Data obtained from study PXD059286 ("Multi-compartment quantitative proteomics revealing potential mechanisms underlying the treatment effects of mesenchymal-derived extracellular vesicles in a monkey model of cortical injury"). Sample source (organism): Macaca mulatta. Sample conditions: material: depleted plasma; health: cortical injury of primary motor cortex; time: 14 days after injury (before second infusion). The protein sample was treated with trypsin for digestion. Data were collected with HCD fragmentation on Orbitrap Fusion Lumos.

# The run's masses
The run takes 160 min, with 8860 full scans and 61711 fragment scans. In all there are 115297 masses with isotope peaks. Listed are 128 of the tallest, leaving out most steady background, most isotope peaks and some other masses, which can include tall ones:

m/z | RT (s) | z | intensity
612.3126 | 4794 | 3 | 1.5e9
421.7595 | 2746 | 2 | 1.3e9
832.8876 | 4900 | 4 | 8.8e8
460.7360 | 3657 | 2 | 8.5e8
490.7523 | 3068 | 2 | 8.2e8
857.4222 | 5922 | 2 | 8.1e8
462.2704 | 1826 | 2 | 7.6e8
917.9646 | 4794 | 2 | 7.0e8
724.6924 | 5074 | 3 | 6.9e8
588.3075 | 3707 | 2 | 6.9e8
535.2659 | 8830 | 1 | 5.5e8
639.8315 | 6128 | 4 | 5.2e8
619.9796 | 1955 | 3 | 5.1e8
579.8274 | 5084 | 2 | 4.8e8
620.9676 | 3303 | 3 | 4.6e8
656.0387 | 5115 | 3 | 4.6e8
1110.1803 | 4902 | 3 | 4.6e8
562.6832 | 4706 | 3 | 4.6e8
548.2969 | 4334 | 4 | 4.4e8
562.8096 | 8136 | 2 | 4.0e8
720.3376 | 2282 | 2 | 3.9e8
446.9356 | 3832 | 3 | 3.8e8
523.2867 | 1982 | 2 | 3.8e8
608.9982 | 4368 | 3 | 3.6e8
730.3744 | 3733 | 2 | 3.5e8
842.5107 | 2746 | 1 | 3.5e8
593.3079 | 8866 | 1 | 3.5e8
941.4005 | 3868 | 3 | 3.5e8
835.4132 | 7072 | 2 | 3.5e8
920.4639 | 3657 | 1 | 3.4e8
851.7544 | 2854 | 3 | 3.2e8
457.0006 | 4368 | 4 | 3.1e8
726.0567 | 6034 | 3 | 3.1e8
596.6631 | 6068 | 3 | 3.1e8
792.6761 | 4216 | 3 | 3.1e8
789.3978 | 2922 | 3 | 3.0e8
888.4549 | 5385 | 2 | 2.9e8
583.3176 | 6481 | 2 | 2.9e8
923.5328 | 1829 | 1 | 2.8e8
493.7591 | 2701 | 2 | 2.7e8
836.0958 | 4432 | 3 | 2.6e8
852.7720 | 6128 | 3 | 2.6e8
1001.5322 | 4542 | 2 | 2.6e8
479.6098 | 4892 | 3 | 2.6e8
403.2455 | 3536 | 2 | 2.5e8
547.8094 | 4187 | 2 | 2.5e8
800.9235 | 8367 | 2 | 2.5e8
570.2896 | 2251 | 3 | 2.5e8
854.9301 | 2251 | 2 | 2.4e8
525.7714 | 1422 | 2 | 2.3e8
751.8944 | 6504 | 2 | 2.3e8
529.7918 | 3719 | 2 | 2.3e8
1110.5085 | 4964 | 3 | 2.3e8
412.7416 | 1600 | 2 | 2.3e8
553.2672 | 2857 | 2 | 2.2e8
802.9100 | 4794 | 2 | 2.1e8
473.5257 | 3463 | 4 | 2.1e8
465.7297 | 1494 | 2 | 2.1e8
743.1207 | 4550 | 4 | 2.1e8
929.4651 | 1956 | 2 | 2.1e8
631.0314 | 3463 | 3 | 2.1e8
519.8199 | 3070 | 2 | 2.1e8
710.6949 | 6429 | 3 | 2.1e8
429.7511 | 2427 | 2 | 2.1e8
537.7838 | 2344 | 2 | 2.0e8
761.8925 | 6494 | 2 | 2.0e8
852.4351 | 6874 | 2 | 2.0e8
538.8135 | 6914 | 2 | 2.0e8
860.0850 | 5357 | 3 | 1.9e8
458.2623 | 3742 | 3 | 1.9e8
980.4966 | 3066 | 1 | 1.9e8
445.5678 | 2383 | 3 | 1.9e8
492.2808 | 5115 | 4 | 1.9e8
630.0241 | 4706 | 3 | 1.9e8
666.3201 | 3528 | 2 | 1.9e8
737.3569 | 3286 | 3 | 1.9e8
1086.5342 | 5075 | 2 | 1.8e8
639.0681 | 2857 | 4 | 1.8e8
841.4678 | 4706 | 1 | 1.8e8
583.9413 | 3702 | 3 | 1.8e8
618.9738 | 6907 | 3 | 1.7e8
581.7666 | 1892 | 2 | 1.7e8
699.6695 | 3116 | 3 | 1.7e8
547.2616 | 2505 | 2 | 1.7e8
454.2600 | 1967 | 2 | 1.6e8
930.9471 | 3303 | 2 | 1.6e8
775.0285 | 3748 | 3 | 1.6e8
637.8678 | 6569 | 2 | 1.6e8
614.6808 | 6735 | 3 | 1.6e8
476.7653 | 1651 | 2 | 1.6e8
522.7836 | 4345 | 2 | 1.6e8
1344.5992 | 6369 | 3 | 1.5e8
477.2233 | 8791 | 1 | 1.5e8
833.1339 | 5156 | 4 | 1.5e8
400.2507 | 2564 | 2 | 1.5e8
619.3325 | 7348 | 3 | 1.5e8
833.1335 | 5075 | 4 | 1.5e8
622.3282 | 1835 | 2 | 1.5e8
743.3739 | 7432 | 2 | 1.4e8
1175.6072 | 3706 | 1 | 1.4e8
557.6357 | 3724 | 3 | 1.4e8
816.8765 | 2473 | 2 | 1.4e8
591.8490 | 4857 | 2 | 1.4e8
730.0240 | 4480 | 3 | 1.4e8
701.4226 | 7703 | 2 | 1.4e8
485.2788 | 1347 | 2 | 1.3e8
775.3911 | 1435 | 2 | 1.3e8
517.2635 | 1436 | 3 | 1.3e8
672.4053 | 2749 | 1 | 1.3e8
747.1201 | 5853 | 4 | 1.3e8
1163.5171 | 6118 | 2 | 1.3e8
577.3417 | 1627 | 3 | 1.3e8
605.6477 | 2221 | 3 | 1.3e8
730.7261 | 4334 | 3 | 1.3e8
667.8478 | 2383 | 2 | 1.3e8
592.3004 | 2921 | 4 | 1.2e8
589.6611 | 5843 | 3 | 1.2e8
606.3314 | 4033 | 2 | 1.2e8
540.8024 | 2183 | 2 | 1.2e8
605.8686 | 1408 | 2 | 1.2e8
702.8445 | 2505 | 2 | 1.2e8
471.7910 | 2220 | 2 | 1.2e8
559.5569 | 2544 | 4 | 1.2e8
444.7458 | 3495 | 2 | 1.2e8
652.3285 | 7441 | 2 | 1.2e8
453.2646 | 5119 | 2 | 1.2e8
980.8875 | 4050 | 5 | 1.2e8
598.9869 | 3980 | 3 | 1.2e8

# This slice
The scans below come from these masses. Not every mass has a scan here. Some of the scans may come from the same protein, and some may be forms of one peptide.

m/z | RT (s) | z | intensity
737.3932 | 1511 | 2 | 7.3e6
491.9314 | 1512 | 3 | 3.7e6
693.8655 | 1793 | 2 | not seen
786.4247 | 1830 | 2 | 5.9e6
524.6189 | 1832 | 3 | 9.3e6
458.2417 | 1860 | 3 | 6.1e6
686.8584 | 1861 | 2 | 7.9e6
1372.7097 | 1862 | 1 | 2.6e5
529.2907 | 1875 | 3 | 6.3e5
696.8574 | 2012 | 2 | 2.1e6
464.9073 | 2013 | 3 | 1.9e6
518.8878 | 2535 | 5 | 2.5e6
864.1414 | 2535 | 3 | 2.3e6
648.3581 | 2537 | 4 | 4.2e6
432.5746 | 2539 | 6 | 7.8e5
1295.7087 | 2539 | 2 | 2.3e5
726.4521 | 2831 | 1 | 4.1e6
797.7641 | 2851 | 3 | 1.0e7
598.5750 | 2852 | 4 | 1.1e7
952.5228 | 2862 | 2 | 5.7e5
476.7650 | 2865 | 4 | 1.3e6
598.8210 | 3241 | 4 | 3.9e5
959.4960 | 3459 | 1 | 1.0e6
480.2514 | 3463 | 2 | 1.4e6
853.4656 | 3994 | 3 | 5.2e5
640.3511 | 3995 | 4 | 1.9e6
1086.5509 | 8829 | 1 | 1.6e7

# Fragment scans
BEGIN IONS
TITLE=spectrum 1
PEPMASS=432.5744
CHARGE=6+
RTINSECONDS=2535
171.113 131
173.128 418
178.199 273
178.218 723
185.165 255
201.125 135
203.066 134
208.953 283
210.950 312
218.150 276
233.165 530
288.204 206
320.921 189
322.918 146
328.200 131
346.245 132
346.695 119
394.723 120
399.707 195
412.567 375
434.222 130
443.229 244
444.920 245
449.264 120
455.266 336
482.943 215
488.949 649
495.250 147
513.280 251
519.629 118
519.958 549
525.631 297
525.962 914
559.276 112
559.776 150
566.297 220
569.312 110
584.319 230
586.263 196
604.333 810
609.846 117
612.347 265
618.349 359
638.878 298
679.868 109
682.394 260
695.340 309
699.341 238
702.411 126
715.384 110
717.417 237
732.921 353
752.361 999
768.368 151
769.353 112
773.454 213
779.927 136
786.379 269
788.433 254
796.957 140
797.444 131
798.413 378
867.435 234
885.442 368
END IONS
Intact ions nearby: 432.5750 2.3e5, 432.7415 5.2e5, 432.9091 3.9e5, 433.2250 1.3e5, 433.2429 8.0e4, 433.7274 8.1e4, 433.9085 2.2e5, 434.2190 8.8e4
Candidate sequences: {"VLRENADSLQTSLRPHADQLKAK": 0.99}
From: Apolipoprotein A-IV (APOA4, F7FQN6)
Peak assignments: 218.150 is y2, 346.245 is y3, 702.411 is y6, 773.454 is y7, 638.878 is y11²⁺, 682.394 is y12²⁺, 455.266 is y12³⁺, 732.921 is y13²⁺, 488.949 is y13³⁺, 796.957 is y14²⁺, 612.347 is b5, 798.413 is b7, 399.707 is b7²⁺, 885.442 is b8, 443.229 is b8²⁺, 201.125 is y2-NH3, 788.433 is y14-NH3²⁺, 867.435 is b8-H2O, 434.222 is b8-H2O²⁺, 185.165 is a2, 513.280 is internal LREN

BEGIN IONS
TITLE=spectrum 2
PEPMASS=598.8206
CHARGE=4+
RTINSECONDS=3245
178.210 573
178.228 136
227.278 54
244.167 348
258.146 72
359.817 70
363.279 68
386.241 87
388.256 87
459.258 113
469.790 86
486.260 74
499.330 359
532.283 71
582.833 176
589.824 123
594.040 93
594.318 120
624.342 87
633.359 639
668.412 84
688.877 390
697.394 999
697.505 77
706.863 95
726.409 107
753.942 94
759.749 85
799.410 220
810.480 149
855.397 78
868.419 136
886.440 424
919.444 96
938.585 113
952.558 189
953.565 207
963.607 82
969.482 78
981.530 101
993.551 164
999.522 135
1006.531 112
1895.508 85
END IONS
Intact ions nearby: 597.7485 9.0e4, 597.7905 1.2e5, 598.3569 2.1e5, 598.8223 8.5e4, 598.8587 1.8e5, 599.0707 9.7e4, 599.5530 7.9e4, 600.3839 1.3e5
Candidate sequences: {"VLREN[Deamidated]ADSLQTSLRPHADQLK": 0.80}
From: Apolipoprotein A-IV (APOA4, F7FQN6), if the peptide is right
Peak assignments: 388.256 is y3, 582.833 is y10²⁺, 633.359 is y11²⁺, 697.394 is y12²⁺, 753.942 is y13²⁺, 799.410 is b7, 886.440 is b8, 999.522 is b9, 486.260 is y4-NH3, 624.342 is y11-H2O²⁺, 688.877 is y12-NH3²⁺, 868.419 is b8-H2O, 981.530 is b9-H2O, 594.318 is p-H2O⁴⁺

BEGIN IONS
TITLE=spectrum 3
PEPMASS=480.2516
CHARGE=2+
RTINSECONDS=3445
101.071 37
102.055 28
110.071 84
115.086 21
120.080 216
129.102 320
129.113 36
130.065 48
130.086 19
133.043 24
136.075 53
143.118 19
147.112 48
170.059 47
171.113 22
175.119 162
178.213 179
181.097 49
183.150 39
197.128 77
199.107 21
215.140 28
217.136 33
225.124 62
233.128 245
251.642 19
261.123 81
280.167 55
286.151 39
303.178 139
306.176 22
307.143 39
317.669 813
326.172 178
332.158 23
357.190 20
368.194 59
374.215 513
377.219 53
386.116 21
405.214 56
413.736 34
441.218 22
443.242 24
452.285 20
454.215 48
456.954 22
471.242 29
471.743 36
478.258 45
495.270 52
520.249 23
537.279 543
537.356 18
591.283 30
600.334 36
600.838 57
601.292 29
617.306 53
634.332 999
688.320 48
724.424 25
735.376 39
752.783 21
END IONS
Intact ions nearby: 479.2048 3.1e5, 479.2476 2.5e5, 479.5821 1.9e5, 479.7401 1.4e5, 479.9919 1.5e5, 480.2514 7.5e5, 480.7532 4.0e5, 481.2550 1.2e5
Candidate sequences: {"[Gln->pyro-Glu]-QLTPYAQR": 0.99}
From: Apolipoprotein A-IV (APOA4, F7FQN6)
Peak assignments: 175.119 is y1, 303.178 is y2, 374.215 is y3, 537.279 is y4, 634.332 is y5, 317.669 is y5²⁺, 735.376 is y6, 368.194 is y6²⁺, 225.124 is b2, 326.172 is b3, 286.151 is y2-NH3, 357.190 is y3-NH3, 520.249 is y4-NH3, 617.306 is y5-NH3, 405.214 is b4-H2O, 197.128 is a2, 471.242 is p-H2O²⁺, 471.743 is p-NH3²⁺, 171.113 is internal TP-CO, 181.097 is internal TP-H2O, 199.107 is internal TP, 215.140 is internal LT, 233.128 is internal PY-CO, 261.123 is internal PY, 332.158 is internal PYA, 101.071 is Imm-Q, 129.113 is Imm-R, 136.075 is Imm-Y

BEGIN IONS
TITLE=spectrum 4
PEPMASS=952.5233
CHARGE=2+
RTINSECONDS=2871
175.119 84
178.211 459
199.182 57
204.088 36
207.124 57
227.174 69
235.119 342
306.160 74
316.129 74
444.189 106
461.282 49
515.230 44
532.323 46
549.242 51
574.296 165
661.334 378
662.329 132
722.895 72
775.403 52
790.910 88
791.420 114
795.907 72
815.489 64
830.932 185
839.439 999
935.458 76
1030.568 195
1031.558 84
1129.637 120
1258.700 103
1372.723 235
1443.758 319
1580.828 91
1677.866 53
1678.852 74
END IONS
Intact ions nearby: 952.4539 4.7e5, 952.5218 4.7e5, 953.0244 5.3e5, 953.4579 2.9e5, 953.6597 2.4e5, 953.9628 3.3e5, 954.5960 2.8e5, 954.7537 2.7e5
Candidate sequences: {"LLPHANEVSQKIGENVR": 0.99}
From: Apolipoprotein A-IV (APOA4, F7FQN6)
Peak assignments: 175.119 is y1, 574.296 is y5, 815.489 is y7, 1030.568 is y9, 1129.637 is y10, 1372.723 is y12, 1443.758 is y13, 1580.828 is y14, 790.910 is y14²⁺, 1677.866 is y15, 839.439 is y15²⁺, 227.174 is b2, 461.282 is b4, 532.323 is b5, 775.403 is b7, 830.932 is y15-NH3²⁺, 199.182 is a2, 207.124 is internal PH-CO, 235.119 is internal PH, 306.160 is internal PHA, 549.242 is internal PHANE

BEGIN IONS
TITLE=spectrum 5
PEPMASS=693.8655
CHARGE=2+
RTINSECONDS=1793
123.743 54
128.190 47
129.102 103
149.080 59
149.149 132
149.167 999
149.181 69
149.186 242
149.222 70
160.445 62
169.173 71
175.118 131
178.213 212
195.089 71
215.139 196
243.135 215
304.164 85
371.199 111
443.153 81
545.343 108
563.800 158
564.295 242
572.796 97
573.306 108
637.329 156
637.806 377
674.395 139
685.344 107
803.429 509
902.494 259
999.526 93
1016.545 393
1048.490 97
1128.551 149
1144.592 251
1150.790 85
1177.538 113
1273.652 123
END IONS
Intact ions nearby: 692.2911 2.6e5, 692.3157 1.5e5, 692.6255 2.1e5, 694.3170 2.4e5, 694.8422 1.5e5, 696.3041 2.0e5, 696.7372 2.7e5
Candidate sequences: {"IEQNVEELKER": 0.99}
From: Apolipoprotein A-IV (APOA4, F7FQN6)
Peak assignments: 175.118 is y1, 304.164 is y2, 545.343 is y4, 674.395 is y5, 803.429 is y6, 902.494 is y7, 1016.545 is y8, 1144.592 is y9, 572.796 is y9²⁺, 1273.652 is y10, 637.329 is y10²⁺, 243.135 is b2, 371.199 is b3, 999.526 is y8-NH3, 563.800 is y9-H2O²⁺, 564.295 is y9-NH3²⁺, 215.139 is a2, 685.344 is p-NH3²⁺

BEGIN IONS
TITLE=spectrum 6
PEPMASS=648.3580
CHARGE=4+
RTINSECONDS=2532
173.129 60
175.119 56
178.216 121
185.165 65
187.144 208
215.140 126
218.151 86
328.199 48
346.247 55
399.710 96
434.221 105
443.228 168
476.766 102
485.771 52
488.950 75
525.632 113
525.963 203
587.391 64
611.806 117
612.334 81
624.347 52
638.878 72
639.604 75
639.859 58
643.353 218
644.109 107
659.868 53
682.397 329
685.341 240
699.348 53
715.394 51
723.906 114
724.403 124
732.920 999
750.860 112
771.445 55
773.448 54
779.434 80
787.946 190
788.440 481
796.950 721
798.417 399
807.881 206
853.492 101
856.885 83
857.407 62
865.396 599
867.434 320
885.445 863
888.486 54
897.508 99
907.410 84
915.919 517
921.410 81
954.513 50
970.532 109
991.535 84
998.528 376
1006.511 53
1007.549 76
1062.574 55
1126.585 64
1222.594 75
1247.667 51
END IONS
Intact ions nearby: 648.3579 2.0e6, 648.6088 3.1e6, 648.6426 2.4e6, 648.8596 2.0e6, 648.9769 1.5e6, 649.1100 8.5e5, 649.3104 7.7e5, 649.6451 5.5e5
The same neutral mass as scan 1, at another charge and at about the same time. Shared peaks include that scan's y2, y3, y7, y11²⁺, y12²⁺, y13²⁺, y13³⁺ and y14²⁺.
Candidate sequences: {"VLRENADSLQTSLRPHADQLKAK": 0.99}
From: Apolipoprotein A-IV (APOA4, F7FQN6)
Peak assignments: 218.151 is y2, 346.247 is y3, 587.391 is y5, 773.448 is y7, 638.878 is y11²⁺, 682.397 is y12²⁺, 732.920 is y13²⁺, 488.950 is y13³⁺, 796.950 is y14²⁺, 853.492 is y15²⁺, 954.513 is y17²⁺, 798.417 is b7, 399.710 is b7²⁺, 885.445 is b8, 443.228 is b8²⁺, 998.528 is b9, 1126.585 is b10, 723.906 is y13-H2O²⁺, 724.403 is y13-NH3²⁺, 787.946 is y14-H2O²⁺, 788.440 is y14-NH3²⁺, 888.486 is y16-NH3²⁺, 867.434 is b8-H2O, 434.221 is b8-H2O²⁺, 185.165 is a2, 970.532 is a9, 644.109 is p-NH3⁴⁺
Further peaks fit a co-eluting peptide: ITDNMFC[Carbamidomethyl]AGYKPGEGKR, 3+, precursor 648.64. Ions: 175.119 is y1, 215.140 is b2, 643.353 is y6, 771.445 is y7, 991.535 is y9, 1062.574 is y10

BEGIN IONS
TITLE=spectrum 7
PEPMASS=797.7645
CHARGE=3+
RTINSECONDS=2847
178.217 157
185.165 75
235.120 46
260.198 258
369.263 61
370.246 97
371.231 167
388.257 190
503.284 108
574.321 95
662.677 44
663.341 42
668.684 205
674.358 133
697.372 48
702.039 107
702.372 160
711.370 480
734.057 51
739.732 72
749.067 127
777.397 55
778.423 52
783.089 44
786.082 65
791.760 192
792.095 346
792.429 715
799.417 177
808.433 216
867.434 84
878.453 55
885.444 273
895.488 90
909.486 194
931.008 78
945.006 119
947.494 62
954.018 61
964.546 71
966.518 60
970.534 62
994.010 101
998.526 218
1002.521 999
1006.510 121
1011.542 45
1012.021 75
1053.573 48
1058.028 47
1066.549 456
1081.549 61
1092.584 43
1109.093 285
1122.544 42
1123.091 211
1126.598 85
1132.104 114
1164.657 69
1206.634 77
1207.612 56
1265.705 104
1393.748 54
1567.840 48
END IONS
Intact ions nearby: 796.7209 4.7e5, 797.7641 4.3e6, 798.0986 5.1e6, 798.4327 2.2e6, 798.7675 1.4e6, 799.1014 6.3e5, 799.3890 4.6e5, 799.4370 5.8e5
Against scan 1, the neutral mass is about 199.13 Da lighter. Shared peaks include that scan's b8. Moved by the same mass: that scan's y6 to 503.284 (y4 here), y7 to 574.321 (y5 here).
Candidate sequences: {"VLRENADSLQTSLRPHADQLK": 0.99}
From: Apolipoprotein A-IV (APOA4, F7FQN6)
Peak assignments: 260.198 is y2, 388.257 is y3, 503.284 is y4, 574.321 is y5, 808.433 is y7, 964.546 is y8, 1164.657 is y10, 1265.705 is y11, 1393.748 is y12, 947.494 is y17²⁺, 1012.021 is y18²⁺, 369.263 is b3, 885.444 is b8, 998.526 is b9, 1126.598 is b10, 792.429 is b14²⁺, 909.486 is b16²⁺, 945.006 is b17²⁺, 1002.521 is b18²⁺, 1066.549 is b19²⁺, 1123.091 is b20²⁺, 370.246 is y3-H2O, 371.231 is y3-NH3, 1081.549 is y19-NH3²⁺, 867.434 is b8-H2O, 994.010 is b18-NH3²⁺, 1058.028 is b19-NH3²⁺, 185.165 is a2, 970.534 is a9, 791.760 is p-H2O³⁺, 792.095 is p-NH3³⁺, 235.120 is internal PH

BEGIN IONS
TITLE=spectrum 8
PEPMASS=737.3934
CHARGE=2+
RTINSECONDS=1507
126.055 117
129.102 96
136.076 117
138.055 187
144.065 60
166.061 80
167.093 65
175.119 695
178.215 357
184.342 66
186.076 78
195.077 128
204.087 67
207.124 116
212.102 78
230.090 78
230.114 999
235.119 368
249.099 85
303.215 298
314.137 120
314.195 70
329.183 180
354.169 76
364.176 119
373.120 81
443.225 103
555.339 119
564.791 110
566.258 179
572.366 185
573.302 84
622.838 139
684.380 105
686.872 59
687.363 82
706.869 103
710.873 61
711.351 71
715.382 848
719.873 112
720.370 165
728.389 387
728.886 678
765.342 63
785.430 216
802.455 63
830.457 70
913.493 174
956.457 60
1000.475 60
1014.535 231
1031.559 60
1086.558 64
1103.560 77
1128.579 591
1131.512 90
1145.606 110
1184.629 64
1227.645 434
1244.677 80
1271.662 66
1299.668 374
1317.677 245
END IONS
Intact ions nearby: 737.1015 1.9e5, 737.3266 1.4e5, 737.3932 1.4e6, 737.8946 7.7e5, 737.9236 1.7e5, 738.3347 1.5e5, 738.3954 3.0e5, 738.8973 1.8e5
Candidate sequences: {"TQVNTQTEQLRR": 0.99}
From: Apolipoprotein A-IV (APOA4, F7FQN6)
Peak assignments: 175.119 is y1, 572.366 is y4, 802.455 is y6, 1031.559 is y8, 1145.606 is y9, 573.302 is y9²⁺, 1244.677 is y10, 622.838 is y10²⁺, 686.872 is y11²⁺, 230.114 is b2, 329.183 is b3, 443.225 is b4, 1299.668 is b11, 314.195 is y2-NH3, 555.339 is y4-NH3, 684.380 is y5-NH3, 785.430 is y6-NH3, 913.493 is y7-NH3, 1014.535 is y8-NH3, 1128.579 is y9-NH3, 564.791 is y9-NH3²⁺, 1227.645 is y10-NH3, 212.102 is b2-H2O, 728.389 is p-H2O²⁺, 728.886 is p-NH3²⁺

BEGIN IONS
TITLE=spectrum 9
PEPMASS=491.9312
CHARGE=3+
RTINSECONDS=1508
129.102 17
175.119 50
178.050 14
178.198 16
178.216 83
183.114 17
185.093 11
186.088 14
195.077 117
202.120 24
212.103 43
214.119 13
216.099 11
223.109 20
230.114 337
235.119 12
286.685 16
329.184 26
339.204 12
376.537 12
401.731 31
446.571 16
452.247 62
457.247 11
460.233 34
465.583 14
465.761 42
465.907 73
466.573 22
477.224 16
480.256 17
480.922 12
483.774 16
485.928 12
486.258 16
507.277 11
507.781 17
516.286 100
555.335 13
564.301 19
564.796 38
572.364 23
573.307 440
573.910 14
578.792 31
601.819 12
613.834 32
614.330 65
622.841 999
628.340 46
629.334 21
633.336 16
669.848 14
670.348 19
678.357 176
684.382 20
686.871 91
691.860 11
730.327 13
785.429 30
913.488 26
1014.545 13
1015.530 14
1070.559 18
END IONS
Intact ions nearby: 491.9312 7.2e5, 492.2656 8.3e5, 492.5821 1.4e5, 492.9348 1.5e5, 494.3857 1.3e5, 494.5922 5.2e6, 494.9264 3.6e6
The same neutral mass as scan 8, in a different charge state and at about the same time. Recurring here: scan 8's b2, b3, y1, y4, y9²⁺, y10²⁺ and y11²⁺.
Candidate sequences: {"TQVNTQTEQLRR": 0.99}
From: Apolipoprotein A-IV (APOA4, F7FQN6)
Peak assignments: 175.119 is y1, 572.364 is y4, 286.685 is y4²⁺, 401.731 is y6²⁺, 465.761 is y7²⁺, 516.286 is y8²⁺, 573.307 is y9²⁺, 622.841 is y10²⁺, 686.871 is y11²⁺, 230.114 is b2, 329.184 is b3, 555.335 is y4-NH3, 684.382 is y5-NH3, 785.429 is y6-NH3, 913.488 is y7-NH3, 457.247 is y7-NH3²⁺, 1014.545 is y8-NH3, 507.277 is y8-H2O²⁺, 564.301 is y9-H2O²⁺, 564.796 is y9-NH3²⁺, 613.834 is y10-H2O²⁺, 614.330 is y10-NH3²⁺, 678.357 is y11-NH3²⁺, 212.103 is b2-H2O, 202.120 is a2, 485.928 is p-H2O³⁺, 486.258 is p-NH3³⁺, 214.119 is internal VN, 216.099 is internal NT

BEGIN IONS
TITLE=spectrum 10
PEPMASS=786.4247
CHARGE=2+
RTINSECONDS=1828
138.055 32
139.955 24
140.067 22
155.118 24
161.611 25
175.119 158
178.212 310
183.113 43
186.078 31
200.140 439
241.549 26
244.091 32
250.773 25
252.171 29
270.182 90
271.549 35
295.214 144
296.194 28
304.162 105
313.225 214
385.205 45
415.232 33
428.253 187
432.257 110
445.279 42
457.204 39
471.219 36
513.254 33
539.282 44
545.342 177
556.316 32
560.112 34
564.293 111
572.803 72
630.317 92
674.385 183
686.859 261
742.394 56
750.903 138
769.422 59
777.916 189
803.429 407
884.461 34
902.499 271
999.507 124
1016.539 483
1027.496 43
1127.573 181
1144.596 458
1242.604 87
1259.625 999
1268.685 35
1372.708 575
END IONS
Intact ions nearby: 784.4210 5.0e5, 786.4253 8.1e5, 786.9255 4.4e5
Candidate sequences: {"AKIDQNVEELKER": 0.99}
From: a variant or close relative of Apolipoprotein A-IV (APOA4, F7FQN6)
Peak assignments: 175.119 is y1, 304.162 is y2, 432.257 is y3, 545.342 is y4, 674.385 is y5, 803.429 is y6, 902.499 is y7, 1016.539 is y8, 1144.596 is y9, 572.803 is y9²⁺, 1259.625 is y10, 630.317 is y10²⁺, 1372.708 is y11, 686.859 is y11²⁺, 750.903 is y12²⁺, 200.140 is b2, 313.225 is b3, 428.253 is b4, 556.316 is b5, 769.422 is b7, 1268.685 is b11, 415.232 is y3-NH3, 999.507 is y8-NH3, 1127.573 is y9-NH3, 564.293 is y9-NH3²⁺, 1242.604 is y10-NH3, 742.394 is y12-NH3²⁺, 183.113 is b2-NH3, 295.214 is b3-H2O, 296.194 is b3-NH3, 539.282 is b5-NH3, 777.916 is p-NH3²⁺, 244.091 is internal DQ, 457.204 is internal DQNV, 471.219 is internal IDQN

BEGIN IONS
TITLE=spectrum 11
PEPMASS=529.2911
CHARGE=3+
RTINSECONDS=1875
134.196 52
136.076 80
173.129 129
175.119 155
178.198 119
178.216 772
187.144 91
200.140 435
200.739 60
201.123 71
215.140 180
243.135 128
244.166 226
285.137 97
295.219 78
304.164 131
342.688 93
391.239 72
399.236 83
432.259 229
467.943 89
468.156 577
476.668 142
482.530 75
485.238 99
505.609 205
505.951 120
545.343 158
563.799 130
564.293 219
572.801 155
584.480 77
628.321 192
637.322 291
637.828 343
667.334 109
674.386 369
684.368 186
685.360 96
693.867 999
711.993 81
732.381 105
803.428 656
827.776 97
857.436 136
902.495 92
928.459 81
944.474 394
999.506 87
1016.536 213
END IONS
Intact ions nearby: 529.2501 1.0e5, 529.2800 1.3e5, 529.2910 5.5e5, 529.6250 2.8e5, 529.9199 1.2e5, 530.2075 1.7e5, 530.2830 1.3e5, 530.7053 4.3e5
Relative to scan 5, this peptide measures about 199.14 Da heavier. The peaks in common include scan 5's y2, y4, y5, y6, y7, y8, y9²⁺ and y10²⁺.
Candidate sequences: {"AKIEQNVEELKER": 0.99}
From: Apolipoprotein A-IV (APOA4, F7FQN6)
Peak assignments: 175.119 is y1, 304.164 is y2, 432.259 is y3, 545.343 is y4, 674.386 is y5, 803.428 is y6, 902.495 is y7, 1016.536 is y8, 572.801 is y9²⁺, 637.322 is y10²⁺, 693.867 is y11²⁺, 505.609 is y12³⁺, 200.140 is b2, 684.368 is b6, 342.688 is b6²⁺, 999.506 is y8-NH3, 563.799 is y9-H2O²⁺, 564.293 is y9-NH3²⁺, 628.321 is y10-H2O²⁺, 685.360 is y11-NH3²⁺, 667.334 is b6-NH3, 215.140 is internal IE-CO, 243.135 is internal IE, 485.238 is internal IEQN, 637.828 is y10²⁺+i

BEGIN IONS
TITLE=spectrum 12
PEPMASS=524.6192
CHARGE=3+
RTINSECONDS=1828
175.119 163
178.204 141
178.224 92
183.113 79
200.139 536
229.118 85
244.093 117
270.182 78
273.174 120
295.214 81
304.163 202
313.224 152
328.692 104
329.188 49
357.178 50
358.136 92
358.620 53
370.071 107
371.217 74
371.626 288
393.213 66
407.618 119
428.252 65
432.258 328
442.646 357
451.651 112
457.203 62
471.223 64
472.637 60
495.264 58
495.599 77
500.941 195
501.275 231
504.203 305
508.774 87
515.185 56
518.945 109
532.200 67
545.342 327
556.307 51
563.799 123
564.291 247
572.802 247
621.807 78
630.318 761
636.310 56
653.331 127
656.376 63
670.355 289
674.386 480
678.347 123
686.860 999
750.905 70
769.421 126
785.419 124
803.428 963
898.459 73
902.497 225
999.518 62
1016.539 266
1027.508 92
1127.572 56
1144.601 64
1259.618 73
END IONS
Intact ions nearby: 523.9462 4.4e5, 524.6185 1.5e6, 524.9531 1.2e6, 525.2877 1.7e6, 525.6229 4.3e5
The same neutral mass as scan 10, at another charge and at about the same time. The peaks in common include scan 10's y7, y8, y9, y9²⁺, y10, y10²⁺, y11²⁺ and y12²⁺.
Candidate sequences: {"AKIDQNVEELKER": 0.99}
From: a variant or close relative of Apolipoprotein A-IV (APOA4, F7FQN6)
Peak assignments: 175.119 is y1, 304.163 is y2, 432.258 is y3, 545.342 is y4, 273.174 is y4²⁺, 674.386 is y5, 803.428 is y6, 902.497 is y7, 1016.539 is y8, 508.774 is y8²⁺, 1144.601 is y9, 572.802 is y9²⁺, 1259.618 is y10, 630.318 is y10²⁺, 686.860 is y11²⁺, 750.905 is y12²⁺, 500.941 is y12³⁺, 200.139 is b2, 313.224 is b3, 428.252 is b4, 556.307 is b5, 670.355 is b6, 769.421 is b7, 898.459 is b8, 1027.508 is b9, 656.376 is y5-H2O, 328.692 is y5-H2O²⁺, 785.419 is y6-H2O, 393.213 is y6-H2O²⁺, 999.518 is y8-NH3, 1127.572 is y9-NH3, 563.799 is y9-H2O²⁺, 564.291 is y9-NH3²⁺, 621.807 is y10-NH3²⁺, 678.347 is y11-NH3²⁺, 183.113 is b2-NH3, 295.214 is b3-H2O, 653.331 is b6-NH3, 518.945 is p-NH3³⁺, 229.118 is internal ID, 244.093 is internal DQ, 357.178 is internal IDQ, 358.136 is internal DQN, 457.203 is internal DQNV, 471.223 is internal IDQN, 501.275 is y12³⁺+i

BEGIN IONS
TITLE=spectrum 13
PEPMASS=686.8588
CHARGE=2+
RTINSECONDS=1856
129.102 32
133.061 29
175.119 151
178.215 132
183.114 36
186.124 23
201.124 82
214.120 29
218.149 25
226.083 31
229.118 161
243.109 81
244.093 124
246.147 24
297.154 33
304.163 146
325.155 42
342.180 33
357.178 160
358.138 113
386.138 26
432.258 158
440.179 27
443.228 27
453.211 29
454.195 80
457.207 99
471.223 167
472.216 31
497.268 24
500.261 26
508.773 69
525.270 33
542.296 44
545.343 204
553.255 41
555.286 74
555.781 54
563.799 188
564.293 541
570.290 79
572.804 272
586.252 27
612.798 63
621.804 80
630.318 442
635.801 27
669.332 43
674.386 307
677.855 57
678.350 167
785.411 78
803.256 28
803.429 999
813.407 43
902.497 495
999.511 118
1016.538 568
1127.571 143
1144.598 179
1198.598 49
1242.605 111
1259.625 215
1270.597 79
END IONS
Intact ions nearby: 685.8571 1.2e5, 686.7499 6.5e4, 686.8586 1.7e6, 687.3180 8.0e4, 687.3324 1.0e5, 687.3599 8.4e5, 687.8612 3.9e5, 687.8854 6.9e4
Against scan 10, the neutral mass is about 199.13 Da lighter. The peaks in common include scan 10's y5, y6, y7, y8, y9, y9²⁺, y10 and y10²⁺. Moved by the same mass: scan 10's b4 to 229.118 (b2 here), b5 to 357.178 (b3 here), b7 to 570.290 (b5 here).
Candidate sequences: {"IDQNVEELKER": 0.99}
From: a variant or close relative of Apolipoprotein A-IV (APOA4, F7FQN6)
Peak assignments: 175.119 is y1, 304.163 is y2, 432.258 is y3, 545.343 is y4, 674.386 is y5, 803.429 is y6, 902.497 is y7, 1016.538 is y8, 508.773 is y8²⁺, 1144.598 is y9, 572.804 is y9²⁺, 1259.625 is y10, 630.318 is y10²⁺, 229.118 is b2, 357.178 is b3, 471.223 is b4, 570.290 is b5, 1198.598 is b10, 785.411 is y6-H2O, 999.511 is y8-NH3, 500.261 is y8-NH3²⁺, 1127.571 is y9-NH3, 563.799 is y9-H2O²⁺, 564.293 is y9-NH3²⁺, 1242.605 is y10-NH3, 621.804 is y10-NH3²⁺, 453.211 is b4-H2O, 454.195 is b4-NH3, 201.124 is a2, 443.228 is a4, 542.296 is a5, 677.855 is p-H2O²⁺, 678.350 is p-NH3²⁺, 186.124 is internal NV-CO, 214.120 is internal NV, 243.109 is internal QN, 244.093 is internal DQ, 342.180 is internal QNV, 358.138 is internal DQN, 457.207 is internal DQNV

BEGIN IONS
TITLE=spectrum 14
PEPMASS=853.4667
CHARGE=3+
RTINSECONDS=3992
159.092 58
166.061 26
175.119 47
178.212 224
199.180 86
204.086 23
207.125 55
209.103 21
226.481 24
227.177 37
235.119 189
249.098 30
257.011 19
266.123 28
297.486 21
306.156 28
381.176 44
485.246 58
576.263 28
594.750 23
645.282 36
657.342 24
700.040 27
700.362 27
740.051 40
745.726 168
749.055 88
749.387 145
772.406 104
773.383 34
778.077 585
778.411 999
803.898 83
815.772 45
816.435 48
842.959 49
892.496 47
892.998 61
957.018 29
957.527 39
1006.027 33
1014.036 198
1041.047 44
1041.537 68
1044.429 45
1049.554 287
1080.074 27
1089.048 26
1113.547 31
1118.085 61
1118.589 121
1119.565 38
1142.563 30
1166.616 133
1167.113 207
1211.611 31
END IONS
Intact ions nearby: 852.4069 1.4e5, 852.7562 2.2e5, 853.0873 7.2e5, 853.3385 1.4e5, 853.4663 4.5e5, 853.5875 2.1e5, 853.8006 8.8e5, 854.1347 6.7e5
Relative to scan 4, the neutral mass is about 654.35 Da heavier. The peaks in common include scan 4's b2 and y1. Shifted by that mass, divided by the ion's charge: that scan's y14²⁺ to 1118.085 (y19²⁺ here), y15²⁺ to 1166.616 (y20²⁺ here).
Candidate sequences: {"LLPHANEVSQKIGENVRELQQR": 0.90}
From: Apolipoprotein A-IV (APOA4, F7FQN6)
Peak assignments: 175.119 is y1, 842.959 is y14²⁺, 892.496 is y15²⁺, 957.018 is y16²⁺, 1014.036 is y17²⁺, 1049.554 is y18²⁺, 1118.085 is y19²⁺, 745.726 is y19³⁺, 1166.616 is y20²⁺, 778.077 is y20³⁺, 815.772 is y21³⁺, 227.177 is b2, 1211.611 is y10-NH3, 1041.047 is y18-NH3²⁺, 199.180 is a2, 306.156 is internal PHA, 778.411 is y20³⁺+i, 892.998 is y15²⁺+i, 957.527 is y16²⁺+i, 1118.589 is y19²⁺+i, 1167.113 is y20²⁺+i

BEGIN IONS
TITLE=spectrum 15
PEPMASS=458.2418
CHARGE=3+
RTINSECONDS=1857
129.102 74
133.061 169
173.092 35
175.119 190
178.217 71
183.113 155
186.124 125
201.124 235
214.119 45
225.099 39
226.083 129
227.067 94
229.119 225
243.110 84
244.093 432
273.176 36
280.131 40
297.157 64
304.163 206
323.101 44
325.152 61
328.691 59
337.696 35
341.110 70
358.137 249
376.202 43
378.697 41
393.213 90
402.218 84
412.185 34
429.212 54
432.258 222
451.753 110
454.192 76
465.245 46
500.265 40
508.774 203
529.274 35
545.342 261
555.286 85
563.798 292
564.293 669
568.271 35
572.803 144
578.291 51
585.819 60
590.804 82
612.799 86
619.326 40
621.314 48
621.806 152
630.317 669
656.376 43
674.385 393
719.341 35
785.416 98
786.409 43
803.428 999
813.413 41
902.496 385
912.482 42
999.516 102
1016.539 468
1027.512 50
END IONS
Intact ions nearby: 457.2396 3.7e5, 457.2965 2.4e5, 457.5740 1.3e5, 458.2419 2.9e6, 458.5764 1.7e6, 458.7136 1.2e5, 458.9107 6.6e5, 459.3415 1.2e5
The same neutral mass as scan 13, in a different charge state and at about the same time. Shared peaks include scan 13's y4, y5, y6, y7, y8, y8²⁺, y9²⁺ and y10²⁺.
Candidate sequences: {"IDQNVEELKER": 0.99}
From: a variant or close relative of Apolipoprotein A-IV (APOA4, F7FQN6)
Peak assignments: 175.119 is y1, 304.163 is y2, 432.258 is y3, 545.342 is y4, 273.176 is y4²⁺, 674.385 is y5, 337.696 is y5²⁺, 803.428 is y6, 402.218 is y6²⁺, 902.496 is y7, 451.753 is y7²⁺, 1016.539 is y8, 508.774 is y8²⁺, 572.803 is y9²⁺, 630.317 is y10²⁺, 229.119 is b2, 656.376 is y5-H2O, 328.691 is y5-H2O²⁺, 785.416 is y6-H2O, 786.409 is y6-NH3, 393.213 is y6-H2O²⁺, 999.516 is y8-NH3, 500.265 is y8-NH3²⁺, 563.798 is y9-H2O²⁺, 564.293 is y9-NH3²⁺, 621.314 is y10-H2O²⁺, 621.806 is y10-NH3²⁺, 454.192 is b4-NH3, 201.124 is a2, 186.124 is internal NV-CO, 214.119 is internal NV, 243.110 is internal QN, 244.093 is internal DQ, 358.137 is internal DQN

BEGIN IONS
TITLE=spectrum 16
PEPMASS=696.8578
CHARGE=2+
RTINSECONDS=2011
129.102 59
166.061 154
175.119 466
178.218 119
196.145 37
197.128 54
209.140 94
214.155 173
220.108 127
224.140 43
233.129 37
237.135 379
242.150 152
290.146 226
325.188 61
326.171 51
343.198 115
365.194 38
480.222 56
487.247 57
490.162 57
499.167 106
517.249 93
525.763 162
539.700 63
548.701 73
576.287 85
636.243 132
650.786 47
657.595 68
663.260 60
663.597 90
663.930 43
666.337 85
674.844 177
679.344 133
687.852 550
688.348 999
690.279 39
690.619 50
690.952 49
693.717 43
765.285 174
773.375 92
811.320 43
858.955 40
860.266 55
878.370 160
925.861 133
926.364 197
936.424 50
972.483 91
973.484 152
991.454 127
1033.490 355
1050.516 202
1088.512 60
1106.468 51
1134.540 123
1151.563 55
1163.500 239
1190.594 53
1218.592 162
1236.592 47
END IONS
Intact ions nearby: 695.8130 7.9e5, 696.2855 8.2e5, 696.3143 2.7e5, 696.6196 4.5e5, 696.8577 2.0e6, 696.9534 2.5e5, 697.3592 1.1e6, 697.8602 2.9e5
Candidate sequences: {"QLTPYAQRMER": 0.90}
From: Apolipoprotein A-IV (APOA4, F7FQN6)
Peak assignments: 175.119 is y1, 1050.516 is y8, 525.763 is y8²⁺, 1151.563 is y9, 576.287 is y9²⁺, 242.150 is b2, 343.198 is b3, 1218.592 is b10, 773.375 is y6-NH3, 1033.490 is y8-NH3, 517.249 is y8-NH3²⁺, 1134.540 is y9-NH3, 224.140 is b2-H2O, 325.188 is b3-H2O, 326.171 is b3-NH3, 214.155 is a2, 1190.594 is a10, 687.852 is p-H2O²⁺, 688.348 is p-NH3²⁺, 487.247 is internal AQRM

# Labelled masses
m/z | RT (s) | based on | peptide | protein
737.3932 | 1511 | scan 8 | TQVNTQTEQLRR | APOA4
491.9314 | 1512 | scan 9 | TQVNTQTEQLRR | APOA4
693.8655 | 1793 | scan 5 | IEQNVEELKER | APOA4
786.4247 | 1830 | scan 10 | AKIDQNVEELKER | a variant or close relative of APOA4
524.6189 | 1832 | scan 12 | AKIDQNVEELKER | a variant or close relative of APOA4
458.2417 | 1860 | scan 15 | IDQNVEELKER | a variant or close relative of APOA4
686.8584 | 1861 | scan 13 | IDQNVEELKER | a variant or close relative of APOA4
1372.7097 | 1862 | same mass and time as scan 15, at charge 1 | IDQNVEELKER | a variant or close relative of APOA4
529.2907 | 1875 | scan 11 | AKIEQNVEELKER | APOA4
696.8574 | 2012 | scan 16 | QLTPYAQRMER | APOA4
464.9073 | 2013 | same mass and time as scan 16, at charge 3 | QLTPYAQRMER | APOA4
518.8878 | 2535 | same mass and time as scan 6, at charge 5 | VLRENADSLQTSLRPHADQLKAK | APOA4
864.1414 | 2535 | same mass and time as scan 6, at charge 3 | VLRENADSLQTSLRPHADQLKAK | APOA4
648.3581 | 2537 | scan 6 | VLRENADSLQTSLRPHADQLKAK | APOA4
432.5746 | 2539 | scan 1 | VLRENADSLQTSLRPHADQLKAK | APOA4
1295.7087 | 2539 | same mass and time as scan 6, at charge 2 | VLRENADSLQTSLRPHADQLKAK | APOA4
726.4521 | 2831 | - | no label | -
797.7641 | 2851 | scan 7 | VLRENADSLQTSLRPHADQLK | APOA4
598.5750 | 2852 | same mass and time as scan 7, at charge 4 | VLRENADSLQTSLRPHADQLK | APOA4
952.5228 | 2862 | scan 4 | LLPHANEVSQKIGENVR | APOA4
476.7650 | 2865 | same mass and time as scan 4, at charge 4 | LLPHANEVSQKIGENVR | APOA4
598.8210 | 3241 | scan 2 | VLREN[Deamidated]ADSLQTSLRPHADQLK (uncertain) | APOA4, if the peptide is right
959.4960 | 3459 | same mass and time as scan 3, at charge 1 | [Gln->pyro-Glu]-QLTPYAQR | APOA4
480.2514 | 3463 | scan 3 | [Gln->pyro-Glu]-QLTPYAQR | APOA4
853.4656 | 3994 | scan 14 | LLPHANEVSQKIGENVRELQQR | APOA4
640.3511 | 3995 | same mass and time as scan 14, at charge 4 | LLPHANEVSQKIGENVRELQQR | APOA4
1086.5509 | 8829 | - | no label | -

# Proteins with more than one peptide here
- Scans 1, 3, 4, 5, 6, 7, 8, 9, 10, 11, 12, 13, 14, 15 and 16: 11 peptides of Apolipoprotein A-IV (APOA4, F7FQN6) or of its close relatives. Scan 2 may belong here too.